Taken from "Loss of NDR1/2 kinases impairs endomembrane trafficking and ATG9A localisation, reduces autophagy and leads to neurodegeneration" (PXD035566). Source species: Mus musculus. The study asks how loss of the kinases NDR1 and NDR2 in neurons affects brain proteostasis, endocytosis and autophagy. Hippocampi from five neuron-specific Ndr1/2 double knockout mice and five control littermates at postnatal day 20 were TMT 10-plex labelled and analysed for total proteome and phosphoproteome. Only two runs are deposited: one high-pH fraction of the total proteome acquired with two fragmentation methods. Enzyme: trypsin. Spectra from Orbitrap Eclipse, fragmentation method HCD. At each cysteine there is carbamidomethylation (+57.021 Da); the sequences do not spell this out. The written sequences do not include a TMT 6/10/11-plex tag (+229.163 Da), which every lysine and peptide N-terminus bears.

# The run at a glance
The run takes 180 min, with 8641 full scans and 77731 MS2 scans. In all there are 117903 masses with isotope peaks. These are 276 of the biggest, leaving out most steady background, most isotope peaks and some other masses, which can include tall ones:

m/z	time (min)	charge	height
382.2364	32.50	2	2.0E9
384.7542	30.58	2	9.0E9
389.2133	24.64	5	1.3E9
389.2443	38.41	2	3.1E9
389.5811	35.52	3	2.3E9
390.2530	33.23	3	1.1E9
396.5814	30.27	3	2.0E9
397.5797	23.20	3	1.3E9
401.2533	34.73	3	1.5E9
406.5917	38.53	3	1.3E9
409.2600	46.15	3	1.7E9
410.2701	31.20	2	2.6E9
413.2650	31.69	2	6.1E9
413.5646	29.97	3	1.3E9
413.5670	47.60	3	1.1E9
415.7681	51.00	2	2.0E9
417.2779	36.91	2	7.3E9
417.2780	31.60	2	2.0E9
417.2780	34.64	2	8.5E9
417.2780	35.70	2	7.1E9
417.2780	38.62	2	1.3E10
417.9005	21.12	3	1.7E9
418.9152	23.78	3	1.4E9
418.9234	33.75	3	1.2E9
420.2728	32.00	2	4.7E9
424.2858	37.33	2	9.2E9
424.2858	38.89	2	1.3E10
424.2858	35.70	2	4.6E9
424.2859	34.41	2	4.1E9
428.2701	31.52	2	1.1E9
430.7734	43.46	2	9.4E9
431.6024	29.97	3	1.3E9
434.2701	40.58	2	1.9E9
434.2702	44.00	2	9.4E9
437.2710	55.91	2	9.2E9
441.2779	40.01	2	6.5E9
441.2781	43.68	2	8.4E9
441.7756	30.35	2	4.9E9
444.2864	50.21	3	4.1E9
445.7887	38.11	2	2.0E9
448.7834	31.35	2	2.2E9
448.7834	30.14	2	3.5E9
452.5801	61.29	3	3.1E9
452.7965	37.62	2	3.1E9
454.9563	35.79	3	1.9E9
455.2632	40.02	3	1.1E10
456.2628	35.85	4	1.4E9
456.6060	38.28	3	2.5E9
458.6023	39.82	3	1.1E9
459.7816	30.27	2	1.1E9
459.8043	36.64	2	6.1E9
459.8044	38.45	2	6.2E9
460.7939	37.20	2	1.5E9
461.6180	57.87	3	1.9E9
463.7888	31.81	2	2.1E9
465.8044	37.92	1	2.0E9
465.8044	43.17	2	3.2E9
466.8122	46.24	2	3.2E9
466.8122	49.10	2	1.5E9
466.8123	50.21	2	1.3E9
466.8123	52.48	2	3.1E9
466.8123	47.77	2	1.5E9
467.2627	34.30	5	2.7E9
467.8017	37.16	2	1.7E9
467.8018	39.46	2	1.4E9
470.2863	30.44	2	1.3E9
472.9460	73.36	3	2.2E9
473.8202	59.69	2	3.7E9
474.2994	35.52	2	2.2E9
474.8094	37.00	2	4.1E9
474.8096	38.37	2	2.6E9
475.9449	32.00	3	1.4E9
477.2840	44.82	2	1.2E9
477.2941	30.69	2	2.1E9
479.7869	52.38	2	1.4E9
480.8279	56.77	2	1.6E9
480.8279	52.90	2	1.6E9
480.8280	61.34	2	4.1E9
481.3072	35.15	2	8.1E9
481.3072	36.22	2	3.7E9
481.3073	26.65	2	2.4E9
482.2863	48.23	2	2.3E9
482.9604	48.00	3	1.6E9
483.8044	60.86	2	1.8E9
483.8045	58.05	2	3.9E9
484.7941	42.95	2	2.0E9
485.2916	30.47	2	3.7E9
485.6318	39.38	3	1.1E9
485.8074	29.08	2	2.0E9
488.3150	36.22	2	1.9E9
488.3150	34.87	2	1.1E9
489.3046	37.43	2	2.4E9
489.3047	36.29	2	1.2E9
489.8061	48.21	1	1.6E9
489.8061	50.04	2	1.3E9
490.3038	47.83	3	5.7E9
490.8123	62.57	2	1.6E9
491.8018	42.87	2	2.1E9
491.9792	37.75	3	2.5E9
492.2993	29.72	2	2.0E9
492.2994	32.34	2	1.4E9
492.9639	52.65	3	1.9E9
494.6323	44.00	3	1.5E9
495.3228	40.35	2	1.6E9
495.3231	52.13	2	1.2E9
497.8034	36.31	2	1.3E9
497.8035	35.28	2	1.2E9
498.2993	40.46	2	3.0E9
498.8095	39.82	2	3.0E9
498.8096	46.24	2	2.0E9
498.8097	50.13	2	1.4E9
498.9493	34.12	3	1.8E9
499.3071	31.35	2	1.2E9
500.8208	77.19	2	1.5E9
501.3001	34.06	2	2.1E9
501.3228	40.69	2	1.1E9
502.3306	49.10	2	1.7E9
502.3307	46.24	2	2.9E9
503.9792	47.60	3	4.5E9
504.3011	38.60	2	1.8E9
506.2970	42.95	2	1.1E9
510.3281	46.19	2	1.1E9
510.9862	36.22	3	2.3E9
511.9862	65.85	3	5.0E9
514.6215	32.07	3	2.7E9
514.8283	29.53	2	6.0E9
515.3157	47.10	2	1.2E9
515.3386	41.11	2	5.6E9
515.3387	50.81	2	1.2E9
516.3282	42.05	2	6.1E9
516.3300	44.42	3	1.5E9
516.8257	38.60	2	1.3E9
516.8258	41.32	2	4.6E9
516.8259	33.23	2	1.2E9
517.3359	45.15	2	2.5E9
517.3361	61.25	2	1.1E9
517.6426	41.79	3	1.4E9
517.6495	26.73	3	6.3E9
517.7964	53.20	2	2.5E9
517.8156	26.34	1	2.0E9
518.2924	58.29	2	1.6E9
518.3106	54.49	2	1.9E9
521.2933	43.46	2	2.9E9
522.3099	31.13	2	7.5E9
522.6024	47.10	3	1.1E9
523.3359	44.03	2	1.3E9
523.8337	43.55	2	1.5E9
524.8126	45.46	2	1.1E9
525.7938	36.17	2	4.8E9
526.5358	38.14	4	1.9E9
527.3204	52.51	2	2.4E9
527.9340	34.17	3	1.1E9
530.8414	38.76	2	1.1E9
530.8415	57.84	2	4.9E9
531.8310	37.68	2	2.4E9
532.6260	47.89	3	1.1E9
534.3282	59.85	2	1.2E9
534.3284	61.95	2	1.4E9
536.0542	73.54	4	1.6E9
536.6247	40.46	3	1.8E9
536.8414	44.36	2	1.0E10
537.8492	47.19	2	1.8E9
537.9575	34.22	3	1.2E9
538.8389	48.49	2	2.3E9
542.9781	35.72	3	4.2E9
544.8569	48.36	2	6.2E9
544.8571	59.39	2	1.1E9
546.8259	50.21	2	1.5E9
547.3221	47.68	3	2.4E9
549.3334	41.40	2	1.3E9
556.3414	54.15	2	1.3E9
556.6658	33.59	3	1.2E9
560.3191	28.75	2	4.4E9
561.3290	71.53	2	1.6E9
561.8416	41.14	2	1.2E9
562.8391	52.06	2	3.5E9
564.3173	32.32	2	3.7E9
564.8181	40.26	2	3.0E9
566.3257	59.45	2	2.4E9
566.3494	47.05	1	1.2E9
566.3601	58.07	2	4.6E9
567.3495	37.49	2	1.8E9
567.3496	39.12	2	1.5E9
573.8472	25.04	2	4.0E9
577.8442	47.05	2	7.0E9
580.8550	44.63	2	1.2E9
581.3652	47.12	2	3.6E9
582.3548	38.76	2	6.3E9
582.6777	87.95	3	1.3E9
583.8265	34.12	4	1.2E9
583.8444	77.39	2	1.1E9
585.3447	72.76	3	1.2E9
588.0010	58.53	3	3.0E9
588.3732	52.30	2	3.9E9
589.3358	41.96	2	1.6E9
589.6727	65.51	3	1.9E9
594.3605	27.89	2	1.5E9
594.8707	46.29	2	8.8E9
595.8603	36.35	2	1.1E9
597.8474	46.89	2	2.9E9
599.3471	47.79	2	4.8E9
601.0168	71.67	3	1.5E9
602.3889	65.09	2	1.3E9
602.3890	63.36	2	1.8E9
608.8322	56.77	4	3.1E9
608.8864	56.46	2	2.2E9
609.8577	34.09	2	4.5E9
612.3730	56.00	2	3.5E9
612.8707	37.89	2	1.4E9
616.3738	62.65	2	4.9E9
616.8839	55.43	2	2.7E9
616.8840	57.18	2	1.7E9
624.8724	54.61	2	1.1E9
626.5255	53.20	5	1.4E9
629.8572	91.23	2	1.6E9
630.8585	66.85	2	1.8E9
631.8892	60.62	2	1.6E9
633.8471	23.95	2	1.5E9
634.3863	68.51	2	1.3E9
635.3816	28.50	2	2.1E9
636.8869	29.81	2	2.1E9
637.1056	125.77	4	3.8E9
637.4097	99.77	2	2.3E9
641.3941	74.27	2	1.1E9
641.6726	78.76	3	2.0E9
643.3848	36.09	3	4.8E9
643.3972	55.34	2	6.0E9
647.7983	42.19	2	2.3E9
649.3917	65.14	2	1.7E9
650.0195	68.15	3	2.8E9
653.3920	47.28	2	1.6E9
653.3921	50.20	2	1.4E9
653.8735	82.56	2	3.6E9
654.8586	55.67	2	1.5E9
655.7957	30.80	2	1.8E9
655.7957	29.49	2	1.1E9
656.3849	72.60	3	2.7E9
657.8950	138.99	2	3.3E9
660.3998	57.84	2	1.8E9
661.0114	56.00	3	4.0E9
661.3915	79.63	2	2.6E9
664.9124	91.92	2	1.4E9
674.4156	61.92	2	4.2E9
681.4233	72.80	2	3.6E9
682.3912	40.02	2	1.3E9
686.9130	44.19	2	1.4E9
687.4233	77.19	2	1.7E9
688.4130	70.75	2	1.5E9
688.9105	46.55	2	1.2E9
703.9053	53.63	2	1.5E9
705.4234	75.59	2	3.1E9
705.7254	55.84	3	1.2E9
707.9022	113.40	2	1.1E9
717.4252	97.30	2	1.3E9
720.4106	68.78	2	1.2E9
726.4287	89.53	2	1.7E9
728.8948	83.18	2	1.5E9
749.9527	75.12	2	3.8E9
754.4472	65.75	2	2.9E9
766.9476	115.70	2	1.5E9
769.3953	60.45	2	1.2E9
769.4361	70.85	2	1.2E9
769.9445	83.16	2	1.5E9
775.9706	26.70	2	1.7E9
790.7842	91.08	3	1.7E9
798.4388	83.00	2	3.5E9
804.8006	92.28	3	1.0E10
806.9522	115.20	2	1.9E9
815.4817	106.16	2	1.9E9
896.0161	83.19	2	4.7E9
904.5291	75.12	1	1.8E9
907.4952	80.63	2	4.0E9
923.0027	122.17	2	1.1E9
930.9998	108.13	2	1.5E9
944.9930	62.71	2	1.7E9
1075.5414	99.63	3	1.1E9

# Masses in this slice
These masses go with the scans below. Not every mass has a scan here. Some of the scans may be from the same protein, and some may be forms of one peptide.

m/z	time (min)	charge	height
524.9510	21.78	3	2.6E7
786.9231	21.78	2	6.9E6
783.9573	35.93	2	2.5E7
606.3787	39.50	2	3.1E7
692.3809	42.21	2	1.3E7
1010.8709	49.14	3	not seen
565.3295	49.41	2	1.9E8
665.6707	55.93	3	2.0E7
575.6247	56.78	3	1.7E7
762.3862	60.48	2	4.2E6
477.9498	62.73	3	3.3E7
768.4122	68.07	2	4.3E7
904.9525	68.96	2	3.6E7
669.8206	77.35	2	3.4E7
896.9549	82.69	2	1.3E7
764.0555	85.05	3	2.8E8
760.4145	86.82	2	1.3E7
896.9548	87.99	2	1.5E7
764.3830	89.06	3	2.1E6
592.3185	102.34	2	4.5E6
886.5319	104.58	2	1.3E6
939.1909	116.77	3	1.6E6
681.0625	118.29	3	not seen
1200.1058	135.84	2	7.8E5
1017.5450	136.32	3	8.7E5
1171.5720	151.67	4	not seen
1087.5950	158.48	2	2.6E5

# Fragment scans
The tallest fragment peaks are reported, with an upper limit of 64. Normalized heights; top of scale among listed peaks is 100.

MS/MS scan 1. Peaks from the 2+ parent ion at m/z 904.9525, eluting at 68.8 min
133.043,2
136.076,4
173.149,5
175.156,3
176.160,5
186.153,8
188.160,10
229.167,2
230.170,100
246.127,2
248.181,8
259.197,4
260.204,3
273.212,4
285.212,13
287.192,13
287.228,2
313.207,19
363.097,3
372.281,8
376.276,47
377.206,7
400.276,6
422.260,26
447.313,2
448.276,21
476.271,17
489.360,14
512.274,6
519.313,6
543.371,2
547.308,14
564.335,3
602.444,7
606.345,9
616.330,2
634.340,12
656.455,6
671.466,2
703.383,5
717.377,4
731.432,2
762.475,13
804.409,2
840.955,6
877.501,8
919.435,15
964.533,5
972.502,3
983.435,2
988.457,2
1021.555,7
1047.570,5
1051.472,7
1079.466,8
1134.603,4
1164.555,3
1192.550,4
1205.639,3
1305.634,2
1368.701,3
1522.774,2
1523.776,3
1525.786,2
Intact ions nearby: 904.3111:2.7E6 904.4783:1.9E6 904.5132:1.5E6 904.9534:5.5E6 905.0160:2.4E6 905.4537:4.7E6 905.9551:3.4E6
Candidate sequences: {"M[Oxidation]YASM[Oxidation]SDCLIK": "99%"}
Source protein: Mitochondrial glutamate carrier 1 (Slc25a22, Q9D6M3)
Peak identities:
- Imm-C(cam), 133.043
- Imm-Y, 136.076
- whole tag, 230.170
- int. SDC, 363.097
- y1+, 376.276
- b1+, 377.206
- b2-CH4SO+, 476.271
- y2+, 489.360
- a2+, 512.274
- b3-CH4SO+, 547.308
- y3+, 602.444
- b4-CH4SO+, 634.340
- y4+, 762.475
- y5+, 877.501
- y6+, 964.533
- b7-CH4SO+, 983.435
- y7-CH4SO+, 1047.570
- y8-CH4SO+, 1134.603
- y9-CH4SO+, 1205.639
- y10-CH4SO+, 1368.701

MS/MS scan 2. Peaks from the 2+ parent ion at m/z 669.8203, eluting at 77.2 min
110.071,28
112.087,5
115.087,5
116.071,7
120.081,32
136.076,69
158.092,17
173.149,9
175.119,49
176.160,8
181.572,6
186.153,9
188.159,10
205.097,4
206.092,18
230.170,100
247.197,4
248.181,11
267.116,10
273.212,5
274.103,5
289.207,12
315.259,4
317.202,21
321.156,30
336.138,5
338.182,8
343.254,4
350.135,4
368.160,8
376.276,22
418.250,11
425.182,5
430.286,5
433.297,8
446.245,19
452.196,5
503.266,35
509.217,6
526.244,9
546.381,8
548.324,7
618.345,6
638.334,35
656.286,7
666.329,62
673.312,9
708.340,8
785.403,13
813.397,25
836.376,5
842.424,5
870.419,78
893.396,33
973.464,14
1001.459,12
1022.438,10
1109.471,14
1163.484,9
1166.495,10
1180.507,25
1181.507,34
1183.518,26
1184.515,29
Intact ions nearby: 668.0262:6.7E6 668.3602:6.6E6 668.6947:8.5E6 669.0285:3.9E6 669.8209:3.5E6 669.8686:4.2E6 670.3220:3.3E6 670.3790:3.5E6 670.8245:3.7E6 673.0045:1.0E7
Candidate sequences: {"SEGYFGMYR": "99%"}
Source protein: Mitochondrial glutamate carrier 1 (Slc25a22, Q9D6M3)
Peak identities:
- Imm-R-NH3, 112.087
- Imm-F, 120.081
- Imm-Y, 136.076
- y1-NH3+, 158.092
- y1+, 175.119
- int. FG, 205.097
- whole tag, 230.170
- a1+, 289.207
- b1+, 317.202
- y2-NH3+, 321.156
- int. FGM, 336.138
- y2+, 338.182
- int. EGY, 350.135
- int. GYF, 368.160
- a2+, 418.250
- int. GYFG, 425.182
- b2+, 446.245
- y3-NH3+, 452.196
- b3+, 503.266
- y4-NH3+, 509.217
- y4+, 526.244
- a4+, 638.334
- y5-NH3+, 656.286
- b4+, 666.329
- y5+, 673.312
- a5+, 785.403
- b5+, 813.397
- y6+, 836.376
- a6+, 842.424
- b6+, 870.419
- y7+, 893.396
- a7+, 973.464
- b7+, 1001.459
- y8+, 1022.438

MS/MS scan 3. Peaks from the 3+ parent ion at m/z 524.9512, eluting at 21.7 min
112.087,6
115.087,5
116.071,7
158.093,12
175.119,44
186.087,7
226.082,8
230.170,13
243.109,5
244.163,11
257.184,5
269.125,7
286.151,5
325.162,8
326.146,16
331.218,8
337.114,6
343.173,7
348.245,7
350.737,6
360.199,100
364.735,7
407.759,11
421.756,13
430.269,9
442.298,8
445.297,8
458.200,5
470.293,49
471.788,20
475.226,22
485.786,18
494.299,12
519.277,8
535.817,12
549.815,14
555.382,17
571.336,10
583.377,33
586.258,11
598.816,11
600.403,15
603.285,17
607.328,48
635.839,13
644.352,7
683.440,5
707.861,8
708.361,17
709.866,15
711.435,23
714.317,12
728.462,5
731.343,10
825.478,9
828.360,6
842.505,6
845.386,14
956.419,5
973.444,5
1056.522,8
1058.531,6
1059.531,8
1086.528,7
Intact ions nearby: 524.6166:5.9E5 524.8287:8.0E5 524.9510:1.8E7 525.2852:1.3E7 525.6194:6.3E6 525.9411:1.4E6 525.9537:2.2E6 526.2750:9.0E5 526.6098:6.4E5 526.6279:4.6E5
Candidate sequences: {"TRLQNQQN[Deamidated]GQR": "99%"}
Source protein: Mitochondrial glutamate carrier 1 (Slc25a22, Q9D6M3)
Peak identities:
- Imm-R-NH3, 112.087
- y1-NH3+, 158.093
- y1+, 175.119
- int. GQ, 186.087
- whole tag, 230.170
- int. QN, 243.109
- b2++, 244.163
- y2-NH3+, 286.151
- b1+, 331.218
- y3-NH3+, 343.173
- y3+, 360.199
- b4++, 364.735
- b5++, 421.756
- y4-NH3+, 458.200
- b2-NH3+, 470.293
- y4+, 475.226
- b6++, 485.786
- p-NH3+++, 519.277
- b7++, 549.815
- b3-NH3+, 583.377
- y5-NH3+, 586.258
- b8-NH3++, 598.816
- b3+, 600.403
- y5+, 603.285
- b8++, 607.328
- b9++, 635.839
- b4-NH3+, 711.435
- y6-NH3+, 714.317
- b4+, 728.462
- y6+, 731.343
- b5-NH3+, 825.478
- y7-NH3+, 828.360
- b5+, 842.505
- y7+, 845.386
- y8-NH3+, 956.419
- y8+, 973.444
- y9+, 1086.528

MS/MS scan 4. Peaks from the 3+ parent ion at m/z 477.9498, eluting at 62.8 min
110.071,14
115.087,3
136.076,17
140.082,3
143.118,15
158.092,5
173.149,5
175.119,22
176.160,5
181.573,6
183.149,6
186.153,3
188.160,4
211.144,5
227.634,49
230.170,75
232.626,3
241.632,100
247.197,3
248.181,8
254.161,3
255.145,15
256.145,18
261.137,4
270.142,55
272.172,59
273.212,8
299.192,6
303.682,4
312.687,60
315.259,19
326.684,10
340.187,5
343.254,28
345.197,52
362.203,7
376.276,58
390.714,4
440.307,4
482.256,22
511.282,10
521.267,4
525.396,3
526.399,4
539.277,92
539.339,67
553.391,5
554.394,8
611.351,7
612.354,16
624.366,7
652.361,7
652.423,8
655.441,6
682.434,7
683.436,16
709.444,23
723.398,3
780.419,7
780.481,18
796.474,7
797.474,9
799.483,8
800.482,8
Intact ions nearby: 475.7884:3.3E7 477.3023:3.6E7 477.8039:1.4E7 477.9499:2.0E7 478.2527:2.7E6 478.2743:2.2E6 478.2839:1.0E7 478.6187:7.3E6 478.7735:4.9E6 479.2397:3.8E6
Candidate sequences: {"N[Deamidated]HGIAGLYK": "99%"}
Source protein: Mitochondrial glutamate carrier 1 (Slc25a22, Q9D6M3)
Peak identities:
- Imm-H, 110.071
- Imm-Y, 136.076
- whole tag, 230.170
- b2-H2O++, 232.626
- b2++, 241.632
- b3-H2O++, 261.137
- b3++, 270.142
- b4++, 326.684
- b1+, 345.197
- b5++, 362.203
- y1+, 376.276
- b6++, 390.714
- b2+, 482.256
- a3+, 511.282
- b3-H2O+, 521.267
- b3+, 539.277
- y2+, 539.339
- a4+, 624.366
- b4+, 652.361
- y3+, 652.423
- y4+, 709.444
- b5+, 723.398
- b6+, 780.419
- y5+, 780.481

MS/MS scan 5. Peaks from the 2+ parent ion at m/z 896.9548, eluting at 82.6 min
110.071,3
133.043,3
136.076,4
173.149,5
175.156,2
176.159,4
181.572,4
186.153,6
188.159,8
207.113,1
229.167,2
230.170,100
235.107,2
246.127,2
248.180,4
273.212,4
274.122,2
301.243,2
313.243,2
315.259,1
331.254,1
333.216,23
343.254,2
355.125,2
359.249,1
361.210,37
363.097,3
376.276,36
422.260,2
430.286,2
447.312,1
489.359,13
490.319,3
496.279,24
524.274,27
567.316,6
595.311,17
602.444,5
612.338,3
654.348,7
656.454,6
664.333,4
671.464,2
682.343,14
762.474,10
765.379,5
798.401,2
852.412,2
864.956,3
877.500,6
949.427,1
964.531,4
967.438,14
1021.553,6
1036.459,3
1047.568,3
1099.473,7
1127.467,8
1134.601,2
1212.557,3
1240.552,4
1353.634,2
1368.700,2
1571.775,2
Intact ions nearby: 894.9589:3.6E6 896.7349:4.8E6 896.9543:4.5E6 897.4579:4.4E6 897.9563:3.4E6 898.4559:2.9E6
Compared with scan 1, this peptide measures about 16.00 Da lighter. The peaks in common include that scan's y1+, y2+, y3+, y4+, y5+ and y6+. Shifted by that mass: that scan's b1+ to 361.210.
Candidate sequences: {"MYASM[Oxidation]SDCLIK": "99%"}
Source protein: Mitochondrial glutamate carrier 1 (Slc25a22, Q9D6M3)
Peak identities:
- Imm-C(cam), 133.043
- Imm-Y, 136.076
- int. YA-CO, 207.113
- whole tag, 230.170
- int. YA, 235.107
- int. CL-CO, 246.127
- int. CL, 274.122
- a1+, 333.216
- y1-NH3+, 359.249
- b1+, 361.210
- int. SDC, 363.097
- y1+, 376.276
- y2+, 489.359
- a2+, 496.279
- b2+, 524.274
- a3+, 567.316
- b3+, 595.311
- y3+, 602.444
- a4+, 654.348
- b4-H2O+, 664.333
- b4+, 682.343
- y4+, 762.474
- b5-CH4SO+, 765.379
- b6-CH4SO+, 852.412
- p-CH4SO++, 864.956
- y5+, 877.500
- y6+, 964.531
- b7-CH4SO+, 967.438
- y7-CH4SO+, 1047.568
- b8-CH4SO+, 1127.467
- y8-CH4SO+, 1134.601
- b9-CH4SO+, 1240.552
- b10-CH4SO+, 1353.634
- y10-CH4SO+, 1368.700

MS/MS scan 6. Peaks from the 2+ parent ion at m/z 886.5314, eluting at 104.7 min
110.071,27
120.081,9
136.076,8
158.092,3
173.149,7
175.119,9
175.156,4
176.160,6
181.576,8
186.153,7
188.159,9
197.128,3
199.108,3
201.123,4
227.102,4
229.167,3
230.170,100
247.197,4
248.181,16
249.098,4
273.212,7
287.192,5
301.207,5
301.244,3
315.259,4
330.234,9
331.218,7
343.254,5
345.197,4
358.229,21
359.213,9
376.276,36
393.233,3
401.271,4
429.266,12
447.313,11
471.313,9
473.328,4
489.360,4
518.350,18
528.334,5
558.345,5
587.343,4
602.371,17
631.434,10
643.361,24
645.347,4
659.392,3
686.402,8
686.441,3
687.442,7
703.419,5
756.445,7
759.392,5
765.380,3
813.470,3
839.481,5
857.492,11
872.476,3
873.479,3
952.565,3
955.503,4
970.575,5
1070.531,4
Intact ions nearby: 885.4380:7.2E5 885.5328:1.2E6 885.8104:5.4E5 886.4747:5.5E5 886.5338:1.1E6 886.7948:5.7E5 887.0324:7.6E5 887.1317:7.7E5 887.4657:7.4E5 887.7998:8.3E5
Candidate sequences: {"GAAVN[Deamidated]LTLVTPEK": "99%"}
Source protein: Mitochondrial glutamate carrier 1 (Slc25a22, Q9D6M3) (or a close relative)
Peak identities:
- whole tag, 230.170
- b1+, 287.192
- a2+, 330.234
- b2+, 358.229
- y1+, 376.276
- a3+, 401.271
- b3+, 429.266
- b4+, 528.334
- y3+, 602.371
- b5+, 643.361
- y4+, 703.419
- b6+, 756.445
- b7-H2O+, 839.481
- b7+, 857.492
- b8-H2O+, 952.565
- b8+, 970.575

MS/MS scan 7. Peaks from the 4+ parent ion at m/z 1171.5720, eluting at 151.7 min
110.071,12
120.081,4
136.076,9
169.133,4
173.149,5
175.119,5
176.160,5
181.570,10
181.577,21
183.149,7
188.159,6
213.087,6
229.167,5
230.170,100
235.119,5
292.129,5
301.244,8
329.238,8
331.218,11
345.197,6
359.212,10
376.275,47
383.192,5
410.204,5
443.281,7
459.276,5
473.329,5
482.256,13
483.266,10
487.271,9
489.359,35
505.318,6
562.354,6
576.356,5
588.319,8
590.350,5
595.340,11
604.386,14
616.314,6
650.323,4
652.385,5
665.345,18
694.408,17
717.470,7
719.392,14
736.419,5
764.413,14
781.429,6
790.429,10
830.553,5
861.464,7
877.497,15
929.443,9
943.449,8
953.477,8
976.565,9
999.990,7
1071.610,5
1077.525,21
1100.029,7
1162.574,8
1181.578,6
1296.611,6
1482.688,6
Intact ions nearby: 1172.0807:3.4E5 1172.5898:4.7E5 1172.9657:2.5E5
Candidate sequences: {"TYGNVLVLDGVIQCTERDEFSYQEM[Oxidation]IANLPLCSHPNPR selected as M+2": "55%"}
Source protein: Spermidine synthase (Srm, Q64674), if the peptide is right
Peak identities:
- Imm-H, 110.071
- Imm-F, 120.081
- Imm-Y, 136.076
- y1+, 175.119
- whole tag, 230.170
- b1+, 331.218
- y4+, 483.266
- b4+, 665.345
- a5+, 736.419
- b5+, 764.413
- b6+, 877.497
- b7+, 976.565
- y9+, 1077.525

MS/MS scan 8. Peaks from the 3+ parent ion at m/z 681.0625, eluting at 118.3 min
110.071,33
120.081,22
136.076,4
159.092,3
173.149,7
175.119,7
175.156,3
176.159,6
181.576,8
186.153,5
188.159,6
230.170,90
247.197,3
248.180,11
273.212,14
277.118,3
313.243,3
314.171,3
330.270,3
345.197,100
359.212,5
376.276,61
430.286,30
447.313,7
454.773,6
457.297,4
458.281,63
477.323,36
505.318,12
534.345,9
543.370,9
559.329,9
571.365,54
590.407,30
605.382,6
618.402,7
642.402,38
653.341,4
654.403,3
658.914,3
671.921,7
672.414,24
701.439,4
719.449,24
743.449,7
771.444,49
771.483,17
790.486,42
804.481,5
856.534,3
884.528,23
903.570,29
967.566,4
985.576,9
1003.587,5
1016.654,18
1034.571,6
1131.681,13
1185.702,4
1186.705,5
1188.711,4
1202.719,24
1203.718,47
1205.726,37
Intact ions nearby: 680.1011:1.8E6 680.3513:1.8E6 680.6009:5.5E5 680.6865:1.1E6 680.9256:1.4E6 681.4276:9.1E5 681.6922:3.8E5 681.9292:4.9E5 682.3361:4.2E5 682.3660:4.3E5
Candidate sequences: {"EVTLVHVTEWIEK": "99%"}
Source protein: Testis-expressed protein 2 (Tex2, Q6ZPJ0)
Peak identities:
- Imm-H, 110.071
- Imm-W, 159.092
- whole tag, 230.170
- b1+, 359.212
- y1+, 376.276
- a2+, 430.286
- b6++, 454.773
- b2+, 458.281
- y2+, 505.318
- b3+, 559.329
- y3+, 618.402
- b4-H2O+, 654.403
- b4+, 672.414
- b5+, 771.483
- y4+, 804.481
- y6+, 1034.571

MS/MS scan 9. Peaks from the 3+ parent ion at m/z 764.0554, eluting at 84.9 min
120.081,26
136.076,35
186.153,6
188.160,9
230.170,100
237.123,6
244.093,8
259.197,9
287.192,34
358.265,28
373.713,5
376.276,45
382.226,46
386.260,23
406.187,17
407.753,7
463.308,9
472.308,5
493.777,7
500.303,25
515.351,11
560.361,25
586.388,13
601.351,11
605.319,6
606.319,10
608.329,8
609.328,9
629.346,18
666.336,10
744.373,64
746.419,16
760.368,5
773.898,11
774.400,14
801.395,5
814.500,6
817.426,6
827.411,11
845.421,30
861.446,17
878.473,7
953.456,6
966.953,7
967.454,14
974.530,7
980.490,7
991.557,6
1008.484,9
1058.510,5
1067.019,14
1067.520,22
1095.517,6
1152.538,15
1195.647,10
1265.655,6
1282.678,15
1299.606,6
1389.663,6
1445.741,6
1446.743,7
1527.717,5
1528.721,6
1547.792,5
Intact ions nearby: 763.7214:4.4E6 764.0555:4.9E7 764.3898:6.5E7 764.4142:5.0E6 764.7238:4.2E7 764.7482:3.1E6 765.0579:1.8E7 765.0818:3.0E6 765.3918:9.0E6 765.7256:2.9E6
Candidate sequences: {"GVNEDTYSGFLDCARK": "99%"}
Source protein: Mitochondrial glutamate carrier 1 (Slc25a22, Q9D6M3)
Peak identities:
- Imm-F, 120.081
- Imm-Y, 136.076
- whole tag, 230.170
- int. NE, 244.093
- a1+, 259.197
- b1+, 287.192
- a2+, 358.265
- y4-NH3++, 373.713
- y1+, 376.276
- y4++, 382.226
- b2+, 386.260
- a3+, 472.308
- b3+, 500.303
- y2-NH3+, 515.351
- y3-NH3+, 586.388
- a4+, 601.351
- b4+, 629.346
- b5+, 744.373
- y4-NH3+, 746.419
- y11++, 773.898
- y11++ 13C, 774.400
- a6+, 817.426
- b6-H2O+, 827.411
- b6+, 845.421
- y5-NH3+, 861.446
- y5+, 878.473
- y6-NH3+, 974.530
- a7+, 980.490
- y6+, 991.557
- b7+, 1008.484
- a8+, 1067.520
- b8+, 1095.517
- b9+, 1152.538
- y8+, 1195.647
- y9-NH3+, 1265.655
- y9+, 1282.678
- b10+, 1299.606
- y10+, 1445.741
- y10+ 13C, 1446.743
- b12+, 1527.717
- b12+ 13C, 1528.721

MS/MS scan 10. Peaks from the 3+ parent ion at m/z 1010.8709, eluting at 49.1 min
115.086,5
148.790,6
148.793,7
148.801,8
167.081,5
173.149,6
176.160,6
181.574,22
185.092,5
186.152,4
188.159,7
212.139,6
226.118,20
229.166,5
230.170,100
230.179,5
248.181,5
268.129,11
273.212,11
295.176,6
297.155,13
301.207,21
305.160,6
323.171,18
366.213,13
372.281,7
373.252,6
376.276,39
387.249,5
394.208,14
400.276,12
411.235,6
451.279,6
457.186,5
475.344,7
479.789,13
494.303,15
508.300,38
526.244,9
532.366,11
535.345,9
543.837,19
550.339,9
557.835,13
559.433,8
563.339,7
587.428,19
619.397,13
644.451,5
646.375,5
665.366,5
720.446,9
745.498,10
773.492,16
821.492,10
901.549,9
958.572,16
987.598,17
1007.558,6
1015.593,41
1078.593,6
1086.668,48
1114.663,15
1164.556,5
Candidate sequences: {"KGEQGGVPPQACPSTAGETTSGVK": "99%"}
Source protein: Translation initiation factor eIF2B subunit delta (Eif2b4, Q61749)
Peak identities:
- whole tag, 230.170
- int. PQA, 297.155
- int. PPQ, 323.171
- y1+, 376.276
- b3++, 387.249
- int. PPQA, 394.208
- b4++, 451.279
- int. PQAC, 457.186
- y2+, 475.344
- b5++, 479.789
- b6++, 508.300
- y3+, 532.366
- b7++, 557.835
- a1+, 559.433
- b1+, 587.428
- y4+, 619.397
- b2+, 644.451
- b9-NH3++, 646.375
- y5+, 720.446
- a3+, 745.498
- b3+, 773.492
- y6+, 821.492
- b4+, 901.549
- b5+, 958.572
- a6+, 987.598
- y8+, 1007.558
- b6+, 1015.593
- y9+, 1078.593
- a7+, 1086.668
- b7+, 1114.663

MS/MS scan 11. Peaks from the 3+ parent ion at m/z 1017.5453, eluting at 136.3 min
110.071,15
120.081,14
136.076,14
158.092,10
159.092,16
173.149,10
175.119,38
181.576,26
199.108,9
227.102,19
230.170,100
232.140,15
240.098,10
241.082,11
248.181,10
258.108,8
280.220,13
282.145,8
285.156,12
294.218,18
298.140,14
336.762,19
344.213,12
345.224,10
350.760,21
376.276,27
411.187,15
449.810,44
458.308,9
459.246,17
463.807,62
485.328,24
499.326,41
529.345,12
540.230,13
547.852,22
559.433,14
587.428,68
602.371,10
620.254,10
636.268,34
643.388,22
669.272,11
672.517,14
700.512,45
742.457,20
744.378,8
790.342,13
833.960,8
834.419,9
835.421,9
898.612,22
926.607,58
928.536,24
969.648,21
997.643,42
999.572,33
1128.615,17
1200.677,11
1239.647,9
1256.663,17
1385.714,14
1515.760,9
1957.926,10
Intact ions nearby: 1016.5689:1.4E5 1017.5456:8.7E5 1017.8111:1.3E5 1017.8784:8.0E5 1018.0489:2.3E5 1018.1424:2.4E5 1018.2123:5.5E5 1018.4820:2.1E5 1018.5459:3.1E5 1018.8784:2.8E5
Candidate sequences: {"KLPEAPPSEEEEQEAWVNALLGR": "99%"}
Source protein: Testis-expressed protein 2 (Tex2, Q6ZPJ0)
Peak identities:
- y1-NH3+, 158.092
- Imm-W, 159.092
- y1+, 175.119
- int. PE-CO, 199.108
- int. PE, 227.102
- whole tag, 230.170
- y2+, 232.140
- int. EQ-H2O, 240.098
- int. EQ, 258.108
- int. PPS, 282.145
- int. VNA, 285.156
- b1++, 294.218
- int. PEA, 298.140
- y3+, 345.224
- b2++, 350.760
- int. PPSE, 411.187
- y4+, 458.308
- b4++, 463.807
- b5++, 499.326
- y5+, 529.345
- int. PPSEE, 540.230
- b6++, 547.852
- a1+, 559.433
- b1+, 587.428
- y6+, 643.388
- int. PPSEEE, 669.272
- a2+, 672.517
- b2+, 700.512
- y7+, 742.457
- a4+, 898.612
- b4+, 926.607
- y8+, 928.536
- a5+, 969.648
- b5+, 997.643
- y9+, 999.572
- y10+, 1128.615
- y11-NH3+, 1239.647
- y11+, 1256.663
- y12+, 1385.714

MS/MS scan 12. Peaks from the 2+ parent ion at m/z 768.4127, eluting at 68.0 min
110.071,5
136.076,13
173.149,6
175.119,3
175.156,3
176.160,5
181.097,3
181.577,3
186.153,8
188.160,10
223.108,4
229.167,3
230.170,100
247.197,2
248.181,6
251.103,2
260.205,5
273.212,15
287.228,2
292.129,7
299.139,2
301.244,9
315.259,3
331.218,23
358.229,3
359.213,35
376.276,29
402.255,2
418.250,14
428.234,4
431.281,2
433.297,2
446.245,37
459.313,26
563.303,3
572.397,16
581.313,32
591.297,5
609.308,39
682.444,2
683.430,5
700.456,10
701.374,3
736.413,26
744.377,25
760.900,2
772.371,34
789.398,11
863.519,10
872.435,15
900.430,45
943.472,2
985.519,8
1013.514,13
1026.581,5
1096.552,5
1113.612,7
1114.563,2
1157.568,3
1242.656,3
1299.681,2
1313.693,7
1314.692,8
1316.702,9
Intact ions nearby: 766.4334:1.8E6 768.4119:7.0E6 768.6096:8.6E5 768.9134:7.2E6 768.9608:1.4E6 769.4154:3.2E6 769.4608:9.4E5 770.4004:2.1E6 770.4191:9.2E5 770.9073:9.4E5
Candidate sequences: {"ESYYQLM[Oxidation]K": "99%"}
Source protein: Spermidine synthase (Srm, Q64674)
Peak identities:
- Imm-Y, 136.076
- int. SY-CO, 223.108
- whole tag, 230.170
- int. SY, 251.103
- int. YQ, 292.129
- a1+, 331.218
- b1+, 359.213
- y1+, 376.276
- a2+, 418.250
- b2-H2O+, 428.234
- b2+, 446.245
- y2-CH4SO+, 459.313
- y3-CH4SO+, 572.397
- a3+, 581.313
- b3-H2O+, 591.297
- b3+, 609.308
- y4-CH4SO+, 700.456
- p-CH4SO++, 736.413
- a4+, 744.377
- b4+, 772.371
- y5-CH4SO+, 863.519
- a5+, 872.435
- b5+, 900.430
- a6+, 985.519
- b6+, 1013.514
- y6-CH4SO+, 1026.581
- b7-CH4SO+, 1096.552
- y7-CH4SO+, 1113.612

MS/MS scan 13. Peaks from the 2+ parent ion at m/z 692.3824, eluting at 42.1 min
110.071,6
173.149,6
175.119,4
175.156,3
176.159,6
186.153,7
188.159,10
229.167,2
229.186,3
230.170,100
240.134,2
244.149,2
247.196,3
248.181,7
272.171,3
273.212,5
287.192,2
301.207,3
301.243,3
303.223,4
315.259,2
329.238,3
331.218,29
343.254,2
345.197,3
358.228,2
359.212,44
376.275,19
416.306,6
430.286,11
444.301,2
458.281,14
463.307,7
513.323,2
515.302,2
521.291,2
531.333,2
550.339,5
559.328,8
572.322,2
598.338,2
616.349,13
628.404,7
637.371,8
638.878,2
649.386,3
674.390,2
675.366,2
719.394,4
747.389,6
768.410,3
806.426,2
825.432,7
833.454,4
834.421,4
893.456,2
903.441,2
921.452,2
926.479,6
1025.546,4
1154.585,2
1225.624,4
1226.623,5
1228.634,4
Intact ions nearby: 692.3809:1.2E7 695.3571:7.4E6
Candidate sequences: {"EVTGMSSSK": "99%"}
Source protein: Translation initiation factor eIF2B subunit delta (Eif2b4, Q61749)
Peak identities:
- whole tag, 230.170
- a1+, 331.218
- b1+, 359.212
- y1+, 376.275
- a2+, 430.286
- b2+, 458.281
- y2+, 463.307
- a3+, 531.333
- y3+, 550.339
- b3+, 559.328
- b4-H2O+, 598.338
- b4+, 616.349
- y4+, 637.371
- a5+, 719.394
- b5+, 747.389
- y5+, 768.410
- a6+, 806.426
- y6+, 825.432
- b6+, 834.421
- a7+, 893.456
- b7-H2O+, 903.441
- b7+, 921.452
- y7+, 926.479
- y8+, 1025.546

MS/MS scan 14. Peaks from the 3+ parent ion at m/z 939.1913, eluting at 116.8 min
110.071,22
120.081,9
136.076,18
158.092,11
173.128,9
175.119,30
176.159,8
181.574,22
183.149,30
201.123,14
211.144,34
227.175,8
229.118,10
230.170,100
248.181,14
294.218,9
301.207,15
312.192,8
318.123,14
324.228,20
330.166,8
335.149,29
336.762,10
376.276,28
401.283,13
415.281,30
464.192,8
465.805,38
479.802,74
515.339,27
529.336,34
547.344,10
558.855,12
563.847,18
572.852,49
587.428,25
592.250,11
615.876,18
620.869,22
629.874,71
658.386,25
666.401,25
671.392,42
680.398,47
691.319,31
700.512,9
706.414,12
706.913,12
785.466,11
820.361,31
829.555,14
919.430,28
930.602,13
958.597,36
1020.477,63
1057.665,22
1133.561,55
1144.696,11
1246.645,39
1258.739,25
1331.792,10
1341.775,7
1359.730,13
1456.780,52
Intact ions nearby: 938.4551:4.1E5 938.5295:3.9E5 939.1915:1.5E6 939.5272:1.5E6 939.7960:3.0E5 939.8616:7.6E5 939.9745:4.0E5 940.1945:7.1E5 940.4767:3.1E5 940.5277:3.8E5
Candidate sequences: {"KIEEVSNTPLLLTVEVQECR": "99%"}
Source protein: Testis-expressed protein 2 (Tex2, Q6ZPJ0)
Peak identities:
- y1-NH3+, 158.092
- int. TV-CO, 173.128
- y1+, 175.119
- int. PL-CO, 183.149
- int. TV, 201.123
- int. PL, 211.144
- int. LL, 227.175
- int. EV, 229.118
- whole tag, 230.170
- b1++, 294.218
- int. TPL, 312.192
- y2-NH3+, 318.123
- int. PLL, 324.228
- int. TVE, 330.166
- y2+, 335.149
- b3++, 415.281
- y3+, 464.192
- b4++, 479.802
- b5++, 529.336
- b6-H2O++, 563.847
- b6++, 572.852
- b1+, 587.428
- y4+, 592.250
- b7-H2O++, 620.869
- b7++, 629.874
- b8-H2O++, 671.392
- b8++, 680.398
- y5+, 691.319
- b2+, 700.512
- b10++, 785.466
- y6+, 820.361
- b3+, 829.555
- y7+, 919.430
- a4+, 930.602
- b4+, 958.597
- y8+, 1020.477
- b5+, 1057.665
- y9+, 1133.561
- b6+, 1144.696
- y10+, 1246.645
- b7+, 1258.739
- b8-H2O+, 1341.775
- y11+, 1359.730
- y12+, 1456.780

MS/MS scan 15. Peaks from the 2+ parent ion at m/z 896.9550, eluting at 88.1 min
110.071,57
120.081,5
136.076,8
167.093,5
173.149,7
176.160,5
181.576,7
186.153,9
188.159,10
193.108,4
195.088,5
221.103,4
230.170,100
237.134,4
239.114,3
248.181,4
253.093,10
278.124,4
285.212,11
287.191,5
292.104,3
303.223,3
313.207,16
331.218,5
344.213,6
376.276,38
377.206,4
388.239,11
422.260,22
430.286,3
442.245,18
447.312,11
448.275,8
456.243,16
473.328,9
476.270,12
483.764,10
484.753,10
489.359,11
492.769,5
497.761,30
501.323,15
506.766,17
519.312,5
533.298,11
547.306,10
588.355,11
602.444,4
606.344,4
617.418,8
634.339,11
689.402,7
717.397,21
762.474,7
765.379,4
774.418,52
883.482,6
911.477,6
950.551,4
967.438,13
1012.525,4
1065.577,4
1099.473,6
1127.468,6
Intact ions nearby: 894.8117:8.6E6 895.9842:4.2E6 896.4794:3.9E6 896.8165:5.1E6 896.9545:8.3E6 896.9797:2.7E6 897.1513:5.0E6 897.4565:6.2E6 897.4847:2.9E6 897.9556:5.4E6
The same precursor as scan 5, but 6 min later. A modification may sit on another residue here, which would move the fragments between the two sites. The peaks in common include scan 5's y1+, y2+, y3+ and y4+.
Candidate sequences: {"M[Oxidation]YASMSDCLIK": "85%"}
Source protein: Mitochondrial glutamate carrier 1 (Slc25a22, Q9D6M3)
Peak identities:
- Imm-Y, 136.076
- whole tag, 230.170
- y1+, 376.276
- b1+, 377.206
- b2-CH4SO+, 476.270
- y2+, 489.359
- b3-CH4SO+, 547.306
- y3+, 602.444
- b4-CH4SO+, 634.339
- y4+, 762.474
- b5-CH4SO+, 765.379
- b7-CH4SO+, 967.438
- b8-CH4SO+, 1127.468

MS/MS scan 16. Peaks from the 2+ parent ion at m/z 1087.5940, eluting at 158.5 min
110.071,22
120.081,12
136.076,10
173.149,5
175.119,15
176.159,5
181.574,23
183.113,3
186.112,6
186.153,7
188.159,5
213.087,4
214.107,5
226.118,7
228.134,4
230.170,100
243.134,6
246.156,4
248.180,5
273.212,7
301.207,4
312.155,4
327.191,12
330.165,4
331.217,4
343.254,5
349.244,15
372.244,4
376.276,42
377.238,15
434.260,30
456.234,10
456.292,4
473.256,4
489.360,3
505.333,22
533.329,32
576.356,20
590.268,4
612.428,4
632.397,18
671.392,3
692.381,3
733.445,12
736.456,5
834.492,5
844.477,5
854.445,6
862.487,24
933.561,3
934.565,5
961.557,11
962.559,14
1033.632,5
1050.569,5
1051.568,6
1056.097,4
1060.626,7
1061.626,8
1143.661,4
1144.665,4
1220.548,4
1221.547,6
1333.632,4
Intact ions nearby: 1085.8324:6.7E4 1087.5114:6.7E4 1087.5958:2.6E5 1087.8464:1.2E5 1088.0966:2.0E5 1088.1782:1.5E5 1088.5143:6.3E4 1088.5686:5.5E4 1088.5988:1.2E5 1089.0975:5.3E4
Candidate sequences: {"FGVVTEVVM[Oxidation]IYDAEK": "99%"}
Source protein: DAZ-associated protein 1 (Dazap1, Q9JII5)
Peak identities:
- Imm-F, 120.081
- Imm-Y, 136.076
- whole tag, 230.170
- int. VTE-H2O, 312.155
- int. VTE, 330.165
- a1+, 349.244
- y1+, 376.276
- b1+, 377.238
- b2+, 434.260
- a3+, 505.333
- b3+, 533.329
- y3+, 576.356
- b4+, 632.397
- b5+, 733.445
- a6+, 834.492
- b6-H2O+, 844.477
- y5+, 854.445
- b6+, 862.487
- a7+, 933.561
- b7+, 961.557
- y7-CH4SO+, 1050.569
- y7-CH4SO+ 13C, 1051.568
- b8+, 1060.626
- b8+ 13C, 1061.626
- b9-CH4SO+, 1143.661
- b9-CH4SO+ 13C, 1144.665

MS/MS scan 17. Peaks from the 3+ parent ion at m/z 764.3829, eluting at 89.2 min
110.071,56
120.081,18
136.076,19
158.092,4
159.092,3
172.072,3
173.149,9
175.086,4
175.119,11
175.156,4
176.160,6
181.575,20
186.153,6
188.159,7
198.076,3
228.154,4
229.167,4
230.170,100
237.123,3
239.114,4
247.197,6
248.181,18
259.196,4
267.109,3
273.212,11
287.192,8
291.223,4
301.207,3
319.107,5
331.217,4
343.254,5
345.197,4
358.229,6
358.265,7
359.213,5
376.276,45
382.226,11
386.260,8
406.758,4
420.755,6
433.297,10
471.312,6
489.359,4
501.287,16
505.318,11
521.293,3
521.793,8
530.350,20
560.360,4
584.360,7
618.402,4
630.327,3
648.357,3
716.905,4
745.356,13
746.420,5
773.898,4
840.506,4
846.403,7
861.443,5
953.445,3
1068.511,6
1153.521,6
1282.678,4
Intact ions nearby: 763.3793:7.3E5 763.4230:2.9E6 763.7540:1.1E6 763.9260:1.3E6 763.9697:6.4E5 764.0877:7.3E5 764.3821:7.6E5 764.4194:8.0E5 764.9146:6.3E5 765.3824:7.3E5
Against scan 9, this peptide measures about 0.98 Da heavier. The peaks in common include that scan's b1+, b2+, y1+, y4++, y9+ and y11++. Shifted by that mass: that scan's b3+ to 501.287, b4+ to 630.327, b5+ to 745.356, b6+ to 846.403, b9+ to 1153.521.
Candidate sequences: {"GVN[Deamidated]EDTYSGFLDCARK": "99%"}
Source protein: Mitochondrial glutamate carrier 1 (Slc25a22, Q9D6M3)
Peak identities:
- Imm-F, 120.081
- Imm-Y, 136.076
- whole tag, 230.170
- a1+, 259.196
- b1+, 287.192
- a2+, 358.265
- y1+, 376.276
- y4++, 382.226
- b2+, 386.260
- b3+, 501.287
- b4+, 630.327
- b5+, 745.356
- y4-NH3+, 746.420
- y11++, 773.898
- b6+, 846.403
- y5-NH3+, 861.443
- y14++, 953.445
- b9+, 1153.521
- y9+, 1282.678

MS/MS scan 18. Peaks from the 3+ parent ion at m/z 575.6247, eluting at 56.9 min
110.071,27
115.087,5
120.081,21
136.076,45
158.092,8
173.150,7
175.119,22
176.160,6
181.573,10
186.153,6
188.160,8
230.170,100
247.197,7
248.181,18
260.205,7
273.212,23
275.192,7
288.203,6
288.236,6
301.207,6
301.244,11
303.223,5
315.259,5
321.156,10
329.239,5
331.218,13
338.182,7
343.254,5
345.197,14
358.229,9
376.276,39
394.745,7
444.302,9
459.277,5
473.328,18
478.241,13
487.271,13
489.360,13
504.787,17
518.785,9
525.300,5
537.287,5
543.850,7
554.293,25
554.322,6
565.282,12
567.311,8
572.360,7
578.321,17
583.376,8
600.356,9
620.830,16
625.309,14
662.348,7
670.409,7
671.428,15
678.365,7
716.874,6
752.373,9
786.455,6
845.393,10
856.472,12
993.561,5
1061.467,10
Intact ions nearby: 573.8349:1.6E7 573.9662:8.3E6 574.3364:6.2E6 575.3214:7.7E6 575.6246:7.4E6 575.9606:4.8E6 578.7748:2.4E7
Candidate sequences: {"TIRSEGYFGM[Oxidation]YR": "99%"}
Source protein: Mitochondrial glutamate carrier 1 (Slc25a22, Q9D6M3)
Peak identities:
- Imm-F, 120.081
- Imm-Y, 136.076
- y1-NH3+, 158.092
- y1+, 175.119
- whole tag, 230.170
- a1+, 303.223
- y2-NH3+, 321.156
- b1+, 331.218
- y2+, 338.182
- b2+, 444.302
- y4-CH4SO+, 478.241
- b7++, 518.785
- p-CH4SO+++, 554.293
- b3-NH3+, 583.376
- b9++, 620.830
- y5-CH4SO+, 625.309
- b4-NH3+, 670.409
- y7-CH4SO+, 845.393
- b6-NH3+, 856.472
- y9-CH4SO+, 1061.467

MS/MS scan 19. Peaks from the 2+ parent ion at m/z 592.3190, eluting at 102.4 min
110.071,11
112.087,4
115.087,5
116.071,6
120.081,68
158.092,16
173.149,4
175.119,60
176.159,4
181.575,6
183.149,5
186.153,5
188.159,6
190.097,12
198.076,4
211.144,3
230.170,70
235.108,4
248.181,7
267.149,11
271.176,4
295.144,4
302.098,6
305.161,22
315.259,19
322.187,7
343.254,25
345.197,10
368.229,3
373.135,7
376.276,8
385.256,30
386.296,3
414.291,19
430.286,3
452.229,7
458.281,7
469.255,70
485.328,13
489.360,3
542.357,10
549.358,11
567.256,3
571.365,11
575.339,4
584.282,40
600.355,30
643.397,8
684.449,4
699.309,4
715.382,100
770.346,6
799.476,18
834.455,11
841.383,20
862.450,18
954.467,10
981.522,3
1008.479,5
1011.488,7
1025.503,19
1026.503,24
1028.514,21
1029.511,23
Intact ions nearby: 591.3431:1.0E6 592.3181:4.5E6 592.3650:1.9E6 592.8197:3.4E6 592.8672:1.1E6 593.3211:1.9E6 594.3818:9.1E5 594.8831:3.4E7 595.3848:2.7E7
Candidate sequences: {"LAAN[Deamidated]DFFR": "99%"}
Source protein: Mitochondrial glutamate carrier 1 (Slc25a22, Q9D6M3)
Peak identities:
- Imm-R-NH3, 112.087
- Imm-F, 120.081
- y1-NH3+, 158.092
- y1+, 175.119
- whole tag, 230.170
- int. FF-CO, 267.149
- int. FF, 295.144
- int. AN[Deamidated]D, 302.098
- y2-NH3+, 305.161
- a1+, 315.259
- y2+, 322.187
- b1+, 343.254
- int. AAN[Deamidated]D, 373.135
- a2+, 386.296
- b2+, 414.291
- y3-NH3+, 452.229
- y3+, 469.255
- b3+, 485.328
- y4-NH3+, 567.256
- y4+, 584.282
- b4+, 600.355
- y5+, 699.309
- b5+, 715.382
- y6+, 770.346
- a6+, 834.455
- y7+, 841.383
- b6+, 862.450

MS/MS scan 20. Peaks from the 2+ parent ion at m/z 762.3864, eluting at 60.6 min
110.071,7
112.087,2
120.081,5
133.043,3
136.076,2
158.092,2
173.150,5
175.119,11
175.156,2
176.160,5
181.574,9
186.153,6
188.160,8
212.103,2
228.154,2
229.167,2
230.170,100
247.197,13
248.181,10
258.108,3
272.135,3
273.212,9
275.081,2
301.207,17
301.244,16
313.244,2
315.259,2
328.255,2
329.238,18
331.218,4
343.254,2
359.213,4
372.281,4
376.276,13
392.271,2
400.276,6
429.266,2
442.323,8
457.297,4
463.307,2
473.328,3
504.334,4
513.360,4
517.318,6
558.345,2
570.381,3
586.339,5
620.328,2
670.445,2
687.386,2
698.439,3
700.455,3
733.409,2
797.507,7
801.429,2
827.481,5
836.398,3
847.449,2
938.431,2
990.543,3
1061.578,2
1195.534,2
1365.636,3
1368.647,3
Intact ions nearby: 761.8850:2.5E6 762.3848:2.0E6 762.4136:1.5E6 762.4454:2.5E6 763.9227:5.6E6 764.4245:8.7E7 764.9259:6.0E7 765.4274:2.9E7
Candidate sequences: unknown

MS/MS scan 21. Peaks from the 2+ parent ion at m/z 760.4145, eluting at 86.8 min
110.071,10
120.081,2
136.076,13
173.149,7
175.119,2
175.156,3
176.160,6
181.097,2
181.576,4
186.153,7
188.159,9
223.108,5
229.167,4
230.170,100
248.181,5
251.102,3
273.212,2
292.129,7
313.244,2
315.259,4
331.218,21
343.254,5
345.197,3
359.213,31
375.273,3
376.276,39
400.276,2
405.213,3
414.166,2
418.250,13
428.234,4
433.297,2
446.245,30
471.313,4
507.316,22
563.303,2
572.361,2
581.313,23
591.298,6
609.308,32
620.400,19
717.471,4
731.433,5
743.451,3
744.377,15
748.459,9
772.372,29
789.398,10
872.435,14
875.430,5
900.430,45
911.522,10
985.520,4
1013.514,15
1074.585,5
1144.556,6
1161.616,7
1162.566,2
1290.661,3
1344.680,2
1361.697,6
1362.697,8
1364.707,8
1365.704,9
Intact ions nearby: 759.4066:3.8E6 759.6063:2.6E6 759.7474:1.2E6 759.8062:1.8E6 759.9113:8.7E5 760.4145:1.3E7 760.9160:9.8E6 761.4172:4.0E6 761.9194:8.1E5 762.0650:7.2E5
Against scan 12, the neutral mass is about 16.00 Da lighter. Recurring here: scan 12's b1+, b2+, b3+, b4+, b5+, b6+ and y1+.
Candidate sequences: {"ESYYQLMK": "99%"}
Source protein: Spermidine synthase (Srm, Q64674)
Peak identities:
- Imm-Y, 136.076
- int. SY-CO, 223.108
- whole tag, 230.170
- int. SY, 251.102
- int. YQ, 292.129
- a1+, 331.218
- b1+, 359.213
- y1+, 376.276
- int. YQL, 405.213
- int. SYY, 414.166
- a2+, 418.250
- b2-H2O+, 428.234
- b2+, 446.245
- y2+, 507.316
- y7++, 581.313
- b3-H2O+, 591.298
- b3+, 609.308
- y3+, 620.400
- y4-NH3+, 731.433
- a4+, 744.377
- y4+, 748.459
- b4+, 772.372
- a5+, 872.435
- b5+, 900.430
- y5+, 911.522
- a6+, 985.520
- b6+, 1013.514
- y6+, 1074.585
- b7+, 1144.556
- y7+, 1161.616

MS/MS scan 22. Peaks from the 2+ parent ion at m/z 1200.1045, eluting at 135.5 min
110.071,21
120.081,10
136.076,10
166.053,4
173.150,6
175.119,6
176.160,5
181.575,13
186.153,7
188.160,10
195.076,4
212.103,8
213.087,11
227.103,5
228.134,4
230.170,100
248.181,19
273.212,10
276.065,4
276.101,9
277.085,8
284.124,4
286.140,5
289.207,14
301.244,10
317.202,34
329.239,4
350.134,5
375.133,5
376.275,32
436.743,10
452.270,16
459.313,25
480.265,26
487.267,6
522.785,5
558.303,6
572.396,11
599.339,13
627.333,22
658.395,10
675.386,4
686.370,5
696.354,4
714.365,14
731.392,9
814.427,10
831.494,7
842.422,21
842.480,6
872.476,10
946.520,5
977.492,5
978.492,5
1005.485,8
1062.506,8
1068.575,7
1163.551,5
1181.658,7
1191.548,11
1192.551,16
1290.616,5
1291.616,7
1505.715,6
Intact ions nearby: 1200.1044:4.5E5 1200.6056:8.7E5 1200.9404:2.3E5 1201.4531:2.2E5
Candidate sequences: {"SYFSQYGEVVDCVIM[Oxidation]K": "99%"}
Source protein: DAZ-associated protein 1 (Dazap1, Q9JII5)
Peak identities:
- Imm-F, 120.081
- Imm-Y, 136.076
- whole tag, 230.170
- int. GEV, 286.140
- a1+, 289.207
- b1+, 317.202
- int. YGE, 350.134
- int. VDC, 375.133
- y1+, 376.275
- a2+, 452.270
- y2-CH4SO+, 459.313
- b2+, 480.265
- y3-CH4SO+, 572.396
- a3+, 599.339
- b3+, 627.333
- a4+, 686.370
- b4-H2O+, 696.354
- b4+, 714.365
- a5+, 814.427
- y5-CH4SO+, 831.494
- b5+, 842.422
- y6-CH4SO+, 946.520
- a6+, 977.492
- a6+ 13C, 978.492
- b6+, 1005.485
- b7+, 1062.506
- a8+, 1163.551
- b8+, 1191.548
- b8+ 13C, 1192.551
- b9+, 1290.616
- b9+ 13C, 1291.616

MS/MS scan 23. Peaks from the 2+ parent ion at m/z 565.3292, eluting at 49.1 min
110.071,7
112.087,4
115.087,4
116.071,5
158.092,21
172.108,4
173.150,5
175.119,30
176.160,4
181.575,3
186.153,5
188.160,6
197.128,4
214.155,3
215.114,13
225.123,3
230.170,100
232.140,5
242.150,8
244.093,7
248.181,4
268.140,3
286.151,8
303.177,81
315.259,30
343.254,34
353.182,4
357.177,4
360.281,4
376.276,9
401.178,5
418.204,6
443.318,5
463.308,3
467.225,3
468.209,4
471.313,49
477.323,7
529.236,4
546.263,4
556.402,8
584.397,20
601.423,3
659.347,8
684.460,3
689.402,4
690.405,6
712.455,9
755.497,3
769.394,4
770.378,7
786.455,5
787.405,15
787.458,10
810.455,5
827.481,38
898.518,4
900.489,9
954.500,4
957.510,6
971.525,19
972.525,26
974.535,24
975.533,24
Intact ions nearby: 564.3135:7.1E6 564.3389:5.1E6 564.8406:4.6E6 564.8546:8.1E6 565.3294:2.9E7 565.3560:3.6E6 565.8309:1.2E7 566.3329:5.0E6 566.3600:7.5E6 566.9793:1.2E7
Candidate sequences: {"IQLQDAGR": "99%"}
Source protein: Mitochondrial glutamate carrier 1 (Slc25a22, Q9D6M3) (or a close relative)
Peak identities:
- Imm-R-NH3, 112.087
- y1-NH3+, 158.092
- y1+, 175.119
- int. QL-CO, 214.155
- y2-NH3+, 215.114
- whole tag, 230.170
- y2+, 232.140
- int. QL, 242.150
- int. QD, 244.093
- y3-NH3+, 286.151
- y3+, 303.177
- a1+, 315.259
- b1+, 343.254
- int. LQD, 357.177
- y4-NH3+, 401.178
- y4+, 418.204
- a2+, 443.318
- b2+, 471.313
- y5-NH3+, 529.236
- y5+, 546.263
- a3+, 556.402
- b3+, 584.397
- y6+, 659.347
- a4+, 684.460
- b4+, 712.455
- y7-H2O+, 769.394
- y7-NH3+, 770.378
- y7+, 787.405
- b5-NH3+, 810.455
- b5+, 827.481
- b6+, 898.518

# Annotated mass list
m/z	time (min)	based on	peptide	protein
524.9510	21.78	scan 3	TRLQNQQN[Deamidated]GQR	Slc25a22
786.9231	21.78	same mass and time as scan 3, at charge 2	TRLQNQQN[Deamidated]GQR	Slc25a22
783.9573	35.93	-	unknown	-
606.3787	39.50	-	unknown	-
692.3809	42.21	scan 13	EVTGMSSSK	Eif2b4
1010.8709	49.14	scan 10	KGEQGGVPPQACPSTAGETTSGVK	Eif2b4
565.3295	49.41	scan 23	IQLQDAGR	Slc25a22 (or a close relative)
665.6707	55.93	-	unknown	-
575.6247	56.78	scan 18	TIRSEGYFGM[Oxidation]YR	Slc25a22
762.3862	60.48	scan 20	unknown	-
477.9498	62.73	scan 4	N[Deamidated]HGIAGLYK	Slc25a22
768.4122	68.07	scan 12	ESYYQLM[Oxidation]K	Srm
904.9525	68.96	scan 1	M[Oxidation]YASM[Oxidation]SDCLIK	Slc25a22
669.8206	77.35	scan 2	SEGYFGMYR	Slc25a22
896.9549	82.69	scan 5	MYASM[Oxidation]SDCLIK	Slc25a22
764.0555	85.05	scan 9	GVNEDTYSGFLDCARK	Slc25a22
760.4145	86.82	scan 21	ESYYQLMK	Srm
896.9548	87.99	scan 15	M[Oxidation]YASMSDCLIK	Slc25a22
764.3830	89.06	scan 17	GVN[Deamidated]EDTYSGFLDCARK	Slc25a22
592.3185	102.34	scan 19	LAAN[Deamidated]DFFR	Slc25a22
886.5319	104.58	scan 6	GAAVN[Deamidated]LTLVTPEK	Slc25a22 (or a close relative)
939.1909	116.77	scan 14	KIEEVSNTPLLLTVEVQECR	Tex2
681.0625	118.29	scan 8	EVTLVHVTEWIEK	Tex2
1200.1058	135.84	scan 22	SYFSQYGEVVDCVIM[Oxidation]K	Dazap1
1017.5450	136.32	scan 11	KLPEAPPSEEEEQEAWVNALLGR	Tex2
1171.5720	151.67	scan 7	TYGNVLVLDGVIQCTERDEFSYQEM[Oxidation]IANLPLCSHPNPR selected as M+2 (uncertain)	Srm, if the peptide is right
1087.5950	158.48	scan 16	FGVVTEVVM[Oxidation]IYDAEK	Dazap1

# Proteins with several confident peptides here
- Scans 1, 2, 3, 4, 5, 6, 9, 15, 17, 18, 19 and 23: 9 peptides of Mitochondrial glutamate carrier 1 (Slc25a22, Q9D6M3). These scans cover residues 34-80, 84-91, 129-136, 180-188 and 259-274 of its 323 residues. 2 of the peptides could also come from a close relative.
- Scans 8, 11 and 14: 3 peptides of Testis-expressed protein 2 (Tex2, Q6ZPJ0). These scans cover residues 809-831, 1013-1032 and 1069-1081 of its 1128 residues.
- Scans 10 and 13: 2 peptides of Translation initiation factor eIF2B subunit delta (Eif2b4, Q61749). These scans cover residues 119-142 and 284-292 of its 524 residues.
- Scans 16 and 22: 2 peptides of DAZ-associated protein 1 (Dazap1, Q9JII5). These scans cover residues 28-43 and 136-150 of its 406 residues.